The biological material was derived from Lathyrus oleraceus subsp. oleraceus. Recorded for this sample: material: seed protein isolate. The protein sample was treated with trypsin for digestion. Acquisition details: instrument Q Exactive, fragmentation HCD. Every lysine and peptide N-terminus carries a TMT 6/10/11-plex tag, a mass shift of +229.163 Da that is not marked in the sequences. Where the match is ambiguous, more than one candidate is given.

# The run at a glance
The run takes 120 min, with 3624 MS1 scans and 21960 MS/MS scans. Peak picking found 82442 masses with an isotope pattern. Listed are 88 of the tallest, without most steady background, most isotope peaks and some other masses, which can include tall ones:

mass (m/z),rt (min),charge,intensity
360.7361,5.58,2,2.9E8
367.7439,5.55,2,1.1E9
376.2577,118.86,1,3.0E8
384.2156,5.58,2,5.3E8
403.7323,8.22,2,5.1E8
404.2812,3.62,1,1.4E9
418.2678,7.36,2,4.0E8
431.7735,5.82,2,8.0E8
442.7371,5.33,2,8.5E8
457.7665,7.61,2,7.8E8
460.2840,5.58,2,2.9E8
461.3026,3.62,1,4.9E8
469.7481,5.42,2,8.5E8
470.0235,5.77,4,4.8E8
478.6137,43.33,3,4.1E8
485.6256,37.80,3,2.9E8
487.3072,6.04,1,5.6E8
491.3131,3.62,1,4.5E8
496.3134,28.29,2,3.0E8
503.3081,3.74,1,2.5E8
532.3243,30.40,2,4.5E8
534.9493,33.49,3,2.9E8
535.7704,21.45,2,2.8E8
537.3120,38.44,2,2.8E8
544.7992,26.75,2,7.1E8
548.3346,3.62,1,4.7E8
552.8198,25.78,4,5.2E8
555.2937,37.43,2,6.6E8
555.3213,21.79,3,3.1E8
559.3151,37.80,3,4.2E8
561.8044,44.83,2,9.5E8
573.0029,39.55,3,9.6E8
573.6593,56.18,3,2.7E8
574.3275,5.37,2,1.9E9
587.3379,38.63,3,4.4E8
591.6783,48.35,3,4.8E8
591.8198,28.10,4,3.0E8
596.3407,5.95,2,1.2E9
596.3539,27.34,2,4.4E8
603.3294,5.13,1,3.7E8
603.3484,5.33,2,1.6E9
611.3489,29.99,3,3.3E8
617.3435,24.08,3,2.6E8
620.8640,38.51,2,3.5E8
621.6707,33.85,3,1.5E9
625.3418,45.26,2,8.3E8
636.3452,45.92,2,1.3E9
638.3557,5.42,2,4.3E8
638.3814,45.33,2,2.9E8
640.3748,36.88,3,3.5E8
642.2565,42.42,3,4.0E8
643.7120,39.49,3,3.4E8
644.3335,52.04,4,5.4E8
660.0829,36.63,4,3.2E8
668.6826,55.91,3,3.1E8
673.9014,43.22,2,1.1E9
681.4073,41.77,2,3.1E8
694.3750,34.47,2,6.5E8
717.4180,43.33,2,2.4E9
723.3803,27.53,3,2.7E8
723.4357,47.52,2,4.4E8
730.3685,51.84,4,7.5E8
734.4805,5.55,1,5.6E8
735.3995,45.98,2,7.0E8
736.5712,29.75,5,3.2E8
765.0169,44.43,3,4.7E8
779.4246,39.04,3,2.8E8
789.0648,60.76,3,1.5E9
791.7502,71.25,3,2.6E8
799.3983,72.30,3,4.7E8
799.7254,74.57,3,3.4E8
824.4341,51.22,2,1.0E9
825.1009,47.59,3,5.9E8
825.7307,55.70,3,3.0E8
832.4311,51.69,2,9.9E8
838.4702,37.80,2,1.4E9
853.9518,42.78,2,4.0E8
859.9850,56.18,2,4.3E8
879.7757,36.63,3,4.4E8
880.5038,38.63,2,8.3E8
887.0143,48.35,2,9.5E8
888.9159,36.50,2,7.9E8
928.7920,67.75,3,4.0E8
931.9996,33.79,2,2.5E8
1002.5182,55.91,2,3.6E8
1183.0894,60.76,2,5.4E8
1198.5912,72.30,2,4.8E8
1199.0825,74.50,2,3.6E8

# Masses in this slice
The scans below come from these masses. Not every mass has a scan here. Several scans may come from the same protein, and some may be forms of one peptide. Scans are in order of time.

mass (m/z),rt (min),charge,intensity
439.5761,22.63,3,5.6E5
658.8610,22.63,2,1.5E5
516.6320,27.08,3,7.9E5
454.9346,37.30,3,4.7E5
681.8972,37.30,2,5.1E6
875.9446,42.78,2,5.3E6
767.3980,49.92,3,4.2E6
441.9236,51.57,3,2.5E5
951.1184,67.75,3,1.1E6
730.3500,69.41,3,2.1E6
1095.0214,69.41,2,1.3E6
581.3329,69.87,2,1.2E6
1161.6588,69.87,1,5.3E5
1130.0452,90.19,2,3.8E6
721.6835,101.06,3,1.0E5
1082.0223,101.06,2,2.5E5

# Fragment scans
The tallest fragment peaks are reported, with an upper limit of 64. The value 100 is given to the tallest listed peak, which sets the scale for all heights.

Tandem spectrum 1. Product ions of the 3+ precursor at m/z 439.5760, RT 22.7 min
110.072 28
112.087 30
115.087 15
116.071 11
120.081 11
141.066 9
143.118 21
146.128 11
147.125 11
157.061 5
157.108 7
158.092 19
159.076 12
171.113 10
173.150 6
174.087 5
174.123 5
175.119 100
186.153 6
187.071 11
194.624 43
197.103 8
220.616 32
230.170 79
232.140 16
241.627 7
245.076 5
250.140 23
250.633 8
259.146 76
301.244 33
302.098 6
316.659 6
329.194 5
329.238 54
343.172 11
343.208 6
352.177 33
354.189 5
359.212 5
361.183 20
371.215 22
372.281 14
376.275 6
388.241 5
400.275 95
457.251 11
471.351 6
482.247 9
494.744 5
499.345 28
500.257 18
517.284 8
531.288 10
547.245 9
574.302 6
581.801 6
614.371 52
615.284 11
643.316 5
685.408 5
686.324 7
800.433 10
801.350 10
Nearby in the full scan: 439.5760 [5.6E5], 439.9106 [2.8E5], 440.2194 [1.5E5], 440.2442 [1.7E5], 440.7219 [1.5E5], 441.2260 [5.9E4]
What it could be:
* VAVDADEGRR, 99%
Interpreted peaks:
- 112.087: immonium R-NH3
- 143.118: AV-CO internal
- 157.108: y1-H2O
- 158.092: y1-NH3
- 159.076: DA-CO internal
- 171.113: AV internal
- 175.119: y1
- 187.071: DA internal
- 194.624: y3(2+)
- 230.170: whole tag
- 245.076: DE internal
- 250.140: y4-H2O(2+)
- 250.633: y4-NH3(2+)
- 259.146: y4(2+)
- 301.244: a1
- 302.098: DAD internal
- 316.659: y5(2+)
- 329.238: b1
- 343.172: y6-H2O(2+)
- 352.177: y6(2+)
- 371.215: y3-NH3
- 372.281: a2
- 388.241: y3
- 400.275: b2
- 471.351: a3
- 494.744: y9(2+)
- 499.345: b3
- 500.257: y4-NH3
- 517.284: y4
- 614.371: b4
- 615.284: y5-NH3
- 685.408: b5
- 686.324: y6-NH3
- 800.433: b6
- 801.350: y7-NH3

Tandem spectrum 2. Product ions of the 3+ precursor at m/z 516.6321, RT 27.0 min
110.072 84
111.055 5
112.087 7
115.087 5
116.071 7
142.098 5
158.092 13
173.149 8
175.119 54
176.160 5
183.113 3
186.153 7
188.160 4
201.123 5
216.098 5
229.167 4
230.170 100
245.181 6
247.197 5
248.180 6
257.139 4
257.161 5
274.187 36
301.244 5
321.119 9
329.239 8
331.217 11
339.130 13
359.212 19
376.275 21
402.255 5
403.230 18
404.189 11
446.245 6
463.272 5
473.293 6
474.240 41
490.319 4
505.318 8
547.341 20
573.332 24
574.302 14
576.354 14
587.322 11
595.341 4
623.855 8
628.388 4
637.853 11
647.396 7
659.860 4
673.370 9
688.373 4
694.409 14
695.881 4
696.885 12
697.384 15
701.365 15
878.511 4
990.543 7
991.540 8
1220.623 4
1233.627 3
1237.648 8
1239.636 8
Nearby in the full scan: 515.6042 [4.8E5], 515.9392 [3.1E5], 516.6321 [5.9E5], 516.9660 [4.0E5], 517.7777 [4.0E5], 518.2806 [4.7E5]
What it could be:
* ESQVKDEVR, 99%
Interpreted peaks:
- 112.087: immonium R-NH3
- 158.092: y1-NH3
- 175.119: y1
- 230.170: whole tag
- 257.161: y2-NH3
- 274.187: y2
- 331.217: a1
- 359.212: b1
- 403.230: y3
- 446.245: b2
- 573.332: b6(2+)
- 574.302: b3
- 595.341: y8(2+)
- 637.853: b7(2+)
- 673.370: b4

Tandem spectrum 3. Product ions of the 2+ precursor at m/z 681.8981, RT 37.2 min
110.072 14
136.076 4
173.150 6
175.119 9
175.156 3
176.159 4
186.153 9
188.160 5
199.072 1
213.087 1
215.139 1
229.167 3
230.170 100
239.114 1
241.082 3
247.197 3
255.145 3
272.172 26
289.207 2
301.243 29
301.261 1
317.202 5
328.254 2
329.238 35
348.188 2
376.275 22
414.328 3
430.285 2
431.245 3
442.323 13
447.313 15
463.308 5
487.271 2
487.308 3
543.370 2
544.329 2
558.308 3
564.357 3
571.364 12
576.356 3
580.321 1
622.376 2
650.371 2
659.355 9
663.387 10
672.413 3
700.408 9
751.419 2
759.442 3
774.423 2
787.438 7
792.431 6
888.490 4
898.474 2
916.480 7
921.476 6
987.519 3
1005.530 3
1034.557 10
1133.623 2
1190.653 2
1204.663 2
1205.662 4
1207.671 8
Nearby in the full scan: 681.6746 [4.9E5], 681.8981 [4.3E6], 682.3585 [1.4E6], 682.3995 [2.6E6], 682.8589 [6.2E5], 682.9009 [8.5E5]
What it could be:
* VIEESEAK, 99%
Interpreted peaks:
- 230.170: whole tag
- 301.243: a1
- 329.238: b1
- 376.275: y1
- 414.328: a2
- 430.285: y2-NH3
- 442.323: b2
- 447.313: y2
- 543.370: a3
- 571.364: b3
- 576.356: y3
- 663.387: y4
- 672.413: a4
- 700.408: b4
- 759.442: a5
- 774.423: y5-H2O
- 787.438: b5
- 792.431: y5
- 888.490: a6
- 898.474: b6-H2O
- 916.480: b6
- 921.476: y6
- 987.519: b7
- 1034.557: y7

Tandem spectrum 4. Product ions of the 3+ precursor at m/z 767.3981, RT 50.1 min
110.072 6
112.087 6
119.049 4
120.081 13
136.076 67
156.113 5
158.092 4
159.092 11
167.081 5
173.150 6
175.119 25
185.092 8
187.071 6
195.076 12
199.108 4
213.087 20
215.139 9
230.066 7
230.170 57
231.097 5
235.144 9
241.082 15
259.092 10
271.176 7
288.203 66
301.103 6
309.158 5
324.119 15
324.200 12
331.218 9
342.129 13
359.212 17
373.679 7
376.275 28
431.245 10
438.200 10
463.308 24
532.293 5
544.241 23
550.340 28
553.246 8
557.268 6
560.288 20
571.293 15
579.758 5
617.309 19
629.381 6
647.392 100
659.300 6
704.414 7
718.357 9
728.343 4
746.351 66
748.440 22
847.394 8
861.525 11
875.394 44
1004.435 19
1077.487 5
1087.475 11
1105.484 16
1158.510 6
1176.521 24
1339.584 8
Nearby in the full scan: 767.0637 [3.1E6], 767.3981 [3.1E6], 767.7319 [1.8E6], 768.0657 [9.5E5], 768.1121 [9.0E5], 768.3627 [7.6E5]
What it could be:
* SNEGEEETAYVLTPSSK isolated at M+1, 95%
Interpreted peaks:
- 136.076: immonium Y
- 167.081: PS-H2O internal
- 185.092: PS internal
- 187.071: EG internal
- 199.108: TP internal
- 213.087: ET-H2O internal
- 215.139: LT internal
- 230.170: whole tag
- 231.097: ET internal
- 241.082: EE-H2O internal
- 259.092: EE internal
- 324.200: y4(2+)
- 376.275: y1
- 431.245: b2
- 463.308: y2
- 532.293: a3
- 550.340: y3
- 560.288: b3
- 617.309: b4
- 629.381: y4-H2O
- 647.392: y4
- 718.357: a5
- 728.343: b5-H2O
- 746.351: b5
- 748.440: y5
- 847.394: a6
- 861.525: y6
- 875.394: b6
- 1004.435: b7
- 1077.487: a8
- 1087.475: b8-H2O
- 1105.484: b8
- 1158.510: b9-H2O
- 1176.521: b9
- 1339.584: b10

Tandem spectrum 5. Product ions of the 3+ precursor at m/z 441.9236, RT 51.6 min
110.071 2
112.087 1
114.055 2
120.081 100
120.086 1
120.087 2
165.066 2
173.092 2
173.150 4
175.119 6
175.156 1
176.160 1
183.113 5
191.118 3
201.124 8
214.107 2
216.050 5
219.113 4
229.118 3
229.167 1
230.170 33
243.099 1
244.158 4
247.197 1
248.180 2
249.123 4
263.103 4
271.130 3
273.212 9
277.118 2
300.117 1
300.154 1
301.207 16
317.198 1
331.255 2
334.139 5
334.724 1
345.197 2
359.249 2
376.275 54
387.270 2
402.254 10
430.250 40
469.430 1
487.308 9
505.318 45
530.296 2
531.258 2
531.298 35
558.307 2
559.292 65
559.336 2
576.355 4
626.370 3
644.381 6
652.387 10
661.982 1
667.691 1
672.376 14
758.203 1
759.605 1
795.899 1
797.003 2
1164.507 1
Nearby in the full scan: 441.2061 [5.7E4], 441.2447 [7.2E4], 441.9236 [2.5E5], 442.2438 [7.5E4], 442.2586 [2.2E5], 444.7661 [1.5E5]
What it could be:
* AEELFEK, 98%
Interpreted peaks:
- 120.081: immonium F
- 230.170: whole tag
- 244.158: y2-H2O(2+)
- 249.123: FE-CO internal
- 273.212: a1
- 277.118: FE internal
- 301.207: b1
- 359.249: y1-NH3
- 376.275: y1
- 402.254: a2
- 430.250: b2
- 487.308: y2-H2O
- 505.318: y2
- 531.298: a3
- 559.292: b3
- 644.381: a4
- 652.387: y3
- 672.376: b4

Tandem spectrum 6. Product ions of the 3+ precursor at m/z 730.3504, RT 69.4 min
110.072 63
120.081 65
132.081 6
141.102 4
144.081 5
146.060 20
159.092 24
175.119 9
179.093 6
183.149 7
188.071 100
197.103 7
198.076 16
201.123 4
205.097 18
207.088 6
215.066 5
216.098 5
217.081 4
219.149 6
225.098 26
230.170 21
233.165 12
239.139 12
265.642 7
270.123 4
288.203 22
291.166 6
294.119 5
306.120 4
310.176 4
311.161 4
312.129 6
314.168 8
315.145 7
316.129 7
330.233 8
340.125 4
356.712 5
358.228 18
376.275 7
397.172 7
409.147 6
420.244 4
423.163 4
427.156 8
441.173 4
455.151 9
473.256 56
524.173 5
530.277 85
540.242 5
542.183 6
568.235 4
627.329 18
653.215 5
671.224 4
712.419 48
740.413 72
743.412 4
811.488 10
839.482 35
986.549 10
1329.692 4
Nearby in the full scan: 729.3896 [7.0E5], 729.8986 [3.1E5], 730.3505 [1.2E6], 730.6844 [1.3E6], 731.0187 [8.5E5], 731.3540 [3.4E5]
What it could be:
* QDGPIVFIDDSHSESQW, 99%
Interpreted peaks:
- 110.072: immonium H
- 120.081: immonium F
- 159.092: immonium W
- 197.103: SH-CO internal
- 205.097: y1
- 207.088: SH-H2O internal
- 216.098: SQ internal
- 217.081: SE internal
- 225.098: SH internal
- 230.170: whole tag
- 294.119: SHS-H2O internal
- 312.129: SHS internal
- 315.145: y2-H2O
- 316.129: y2-NH3
- 330.233: a1
- 340.125: DSH internal
- 358.228: b1
- 427.156: DSHS internal
- 441.173: SHSE internal
- 455.151: DDSH internal
- 473.256: b2
- 530.277: b3
- 627.329: b4
- 712.419: a5
- 740.413: b5
- 811.488: a6
- 839.482: b6
- 986.549: b7
- 1329.692: b10

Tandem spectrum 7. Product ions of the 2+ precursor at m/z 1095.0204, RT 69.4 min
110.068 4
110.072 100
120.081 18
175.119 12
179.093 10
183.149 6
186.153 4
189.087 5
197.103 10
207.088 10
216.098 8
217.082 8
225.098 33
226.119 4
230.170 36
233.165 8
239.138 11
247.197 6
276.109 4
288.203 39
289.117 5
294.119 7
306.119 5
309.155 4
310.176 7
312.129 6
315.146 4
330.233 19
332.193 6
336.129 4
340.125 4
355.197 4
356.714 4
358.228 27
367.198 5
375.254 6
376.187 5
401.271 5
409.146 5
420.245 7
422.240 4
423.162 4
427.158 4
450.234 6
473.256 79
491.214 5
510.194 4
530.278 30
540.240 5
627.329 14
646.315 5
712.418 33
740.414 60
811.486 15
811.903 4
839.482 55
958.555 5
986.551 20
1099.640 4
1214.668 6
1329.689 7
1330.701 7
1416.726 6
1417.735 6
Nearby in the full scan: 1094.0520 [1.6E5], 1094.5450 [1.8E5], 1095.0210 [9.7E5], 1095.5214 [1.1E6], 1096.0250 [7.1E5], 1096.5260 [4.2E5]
Same neutral mass as scan 6, at another charge and at about the same time. Shared peaks include that scan's b1, b2, b3, b4, b5, b6, b7 and b10.
What it could be:
* QDGPIVFIDDSHSESQW, 99%
Interpreted peaks:
- 110.072: immonium H
- 120.081: immonium F
- 189.087: SE-CO internal
- 197.103: SH-CO internal
- 207.088: SH-H2O internal
- 216.098: SQ internal
- 217.082: SE internal
- 225.098: SH internal
- 230.170: whole tag
- 294.119: SHS-H2O internal
- 312.129: SHS internal
- 315.146: y2-H2O
- 330.233: a1
- 340.125: DSH internal
- 358.228: b1
- 376.187: FID internal
- 427.158: DSHS internal
- 473.256: b2
- 491.214: FIDD internal
- 530.278: b3
- 627.329: b4
- 712.418: a5
- 740.414: b5
- 811.486: a6
- 811.903: b13-H2O(2+)
- 839.482: b6
- 958.555: a7
- 986.551: b7
- 1099.640: b8
- 1214.668: b9
- 1329.689: b10
- 1330.701: b10 iso1
- 1416.726: b11
- 1417.735: b11 iso1

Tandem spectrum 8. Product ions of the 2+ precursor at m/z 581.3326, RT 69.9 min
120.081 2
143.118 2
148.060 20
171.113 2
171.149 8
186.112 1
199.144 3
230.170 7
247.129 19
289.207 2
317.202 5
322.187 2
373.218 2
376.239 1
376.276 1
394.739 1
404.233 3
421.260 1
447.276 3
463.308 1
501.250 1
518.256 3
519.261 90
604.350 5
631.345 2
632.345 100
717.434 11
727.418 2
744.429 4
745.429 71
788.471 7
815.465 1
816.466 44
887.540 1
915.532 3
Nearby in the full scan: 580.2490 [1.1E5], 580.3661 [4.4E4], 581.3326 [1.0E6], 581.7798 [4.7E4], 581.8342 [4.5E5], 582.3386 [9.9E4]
What it could be:
* SSDLLAVVE, 99%
Interpreted peaks:
- 143.118: AV-CO internal
- 148.060: y1
- 171.113: AV internal
- 171.149: VV-CO internal
- 199.144: VV internal
- 230.170: whole tag
- 247.129: y2
- 289.207: a1
- 317.202: b1
- 376.239: a2
- 404.233: b2
- 501.250: b3-H2O
- 519.261: b3
- 604.350: a4
- 632.345: b4
- 717.434: a5
- 727.418: b5-H2O
- 745.429: b5
- 788.471: a6
- 816.466: b6
- 887.540: a7
- 915.532: b7

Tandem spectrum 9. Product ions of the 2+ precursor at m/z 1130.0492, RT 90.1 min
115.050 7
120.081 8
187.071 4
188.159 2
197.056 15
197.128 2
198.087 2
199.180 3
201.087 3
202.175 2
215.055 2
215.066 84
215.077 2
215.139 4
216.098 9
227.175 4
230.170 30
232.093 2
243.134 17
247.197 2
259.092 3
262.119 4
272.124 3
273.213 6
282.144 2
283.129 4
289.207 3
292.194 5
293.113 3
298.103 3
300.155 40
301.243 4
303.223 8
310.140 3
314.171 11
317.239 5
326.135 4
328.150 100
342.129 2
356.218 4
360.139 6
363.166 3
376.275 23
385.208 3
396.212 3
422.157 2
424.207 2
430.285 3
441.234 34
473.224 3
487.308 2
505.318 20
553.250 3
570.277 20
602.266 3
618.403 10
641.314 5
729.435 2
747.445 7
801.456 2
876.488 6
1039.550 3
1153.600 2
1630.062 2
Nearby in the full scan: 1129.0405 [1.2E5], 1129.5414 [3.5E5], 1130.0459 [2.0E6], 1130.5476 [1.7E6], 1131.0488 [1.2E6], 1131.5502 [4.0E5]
What it could be: unassigned

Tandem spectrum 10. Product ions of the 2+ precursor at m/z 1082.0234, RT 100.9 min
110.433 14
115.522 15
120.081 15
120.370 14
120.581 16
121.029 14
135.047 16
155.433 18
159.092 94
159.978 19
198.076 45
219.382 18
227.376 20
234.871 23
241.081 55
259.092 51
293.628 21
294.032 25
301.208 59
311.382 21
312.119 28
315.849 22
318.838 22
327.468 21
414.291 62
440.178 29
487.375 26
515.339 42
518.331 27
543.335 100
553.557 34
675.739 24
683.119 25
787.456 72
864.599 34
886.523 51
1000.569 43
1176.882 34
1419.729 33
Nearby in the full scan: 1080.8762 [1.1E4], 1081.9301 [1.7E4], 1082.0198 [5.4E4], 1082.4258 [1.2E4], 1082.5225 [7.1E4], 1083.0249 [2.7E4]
What it could be:
* AIEPFVNWLEEAEEEE, 90%
Interpreted peaks:
- 120.081: immonium F
- 159.092: immonium W
- 259.092: y2-H2O
- 301.208: b1
- 414.291: b2
- 515.339: a3
- 543.335: b3
- 787.456: b5
- 886.523: b6
- 1000.569: b7

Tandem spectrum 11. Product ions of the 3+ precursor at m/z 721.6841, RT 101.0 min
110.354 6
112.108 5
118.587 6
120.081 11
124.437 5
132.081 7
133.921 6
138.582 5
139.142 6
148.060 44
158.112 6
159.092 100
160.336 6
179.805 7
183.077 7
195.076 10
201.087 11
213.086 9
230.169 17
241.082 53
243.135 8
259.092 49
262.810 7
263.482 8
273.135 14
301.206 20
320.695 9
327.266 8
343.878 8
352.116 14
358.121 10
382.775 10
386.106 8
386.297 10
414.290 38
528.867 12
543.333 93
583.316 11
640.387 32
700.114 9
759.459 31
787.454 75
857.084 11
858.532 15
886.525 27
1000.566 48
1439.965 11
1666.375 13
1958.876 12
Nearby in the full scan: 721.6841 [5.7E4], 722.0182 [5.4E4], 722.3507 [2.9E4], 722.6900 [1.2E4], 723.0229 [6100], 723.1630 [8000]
The same neutral mass as scan 10, in a different charge state and at about the same time. The peaks in common include scan 10's b1, b2, b3, b5, b6 and b7.
What it could be:
* AIEPFVNWLEEAEEEE, 99%
Interpreted peaks:
- 120.081: immonium F
- 148.060: y1
- 159.092: immonium W
- 183.077: EA-H2O internal
- 201.087: EA internal
- 230.169: whole tag
- 243.135: IE internal
- 259.092: y2-H2O
- 301.206: b1
- 386.297: a2
- 414.290: b2
- 543.333: b3
- 640.387: b4
- 759.459: a5
- 787.454: b5
- 858.532: a6
- 886.525: b6
- 1000.566: b7

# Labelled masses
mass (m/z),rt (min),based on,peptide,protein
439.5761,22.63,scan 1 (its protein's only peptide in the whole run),VAVDADEGRR,Importin subunit alpha (A0A9D5BN01) (rests on one peptide)
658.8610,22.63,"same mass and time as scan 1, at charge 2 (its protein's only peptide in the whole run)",VAVDADEGRR,Importin subunit alpha (A0A9D5BN01) (rests on one peptide)
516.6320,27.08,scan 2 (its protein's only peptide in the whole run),ESQVKDEVR,threonine--tRNA ligase (A0A9D5B665) (rests on one peptide)
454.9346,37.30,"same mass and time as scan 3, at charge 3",VIEESEAK,glutathione transferase (A0A9D4Y5S3)
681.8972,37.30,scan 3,VIEESEAK,glutathione transferase (A0A9D4Y5S3)
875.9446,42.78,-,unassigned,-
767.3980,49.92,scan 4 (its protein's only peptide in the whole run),SNEGEEETAYVLTPSSK isolated at M+1,HMM1 (rests on one peptide)
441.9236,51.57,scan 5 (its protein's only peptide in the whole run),AEELFEK,Adenosylhomocysteinase (A0A9D4WQ43) (or a close relative) (rests on one peptide)
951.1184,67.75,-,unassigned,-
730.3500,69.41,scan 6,QDGPIVFIDDSHSESQW,Cupin type-1 domain-containing protein (A0A9D4VX01)
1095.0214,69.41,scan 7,QDGPIVFIDDSHSESQW,Cupin type-1 domain-containing protein (A0A9D4VX01)
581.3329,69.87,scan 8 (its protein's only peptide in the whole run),SSDLLAVVE,Uncharacterized protein (A0A9D4XQH6) (rests on one peptide)
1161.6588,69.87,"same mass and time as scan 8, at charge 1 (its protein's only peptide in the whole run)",SSDLLAVVE,Uncharacterized protein (A0A9D4XQH6) (rests on one peptide)
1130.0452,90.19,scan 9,unassigned,-
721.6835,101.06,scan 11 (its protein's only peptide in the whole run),AIEPFVNWLEEAEEEE,W2 domain-containing protein (A0A9D4XVS8) (rests on one peptide)
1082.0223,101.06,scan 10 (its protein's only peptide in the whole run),AIEPFVNWLEEAEEEE,W2 domain-containing protein (A0A9D4XVS8) (rests on one peptide)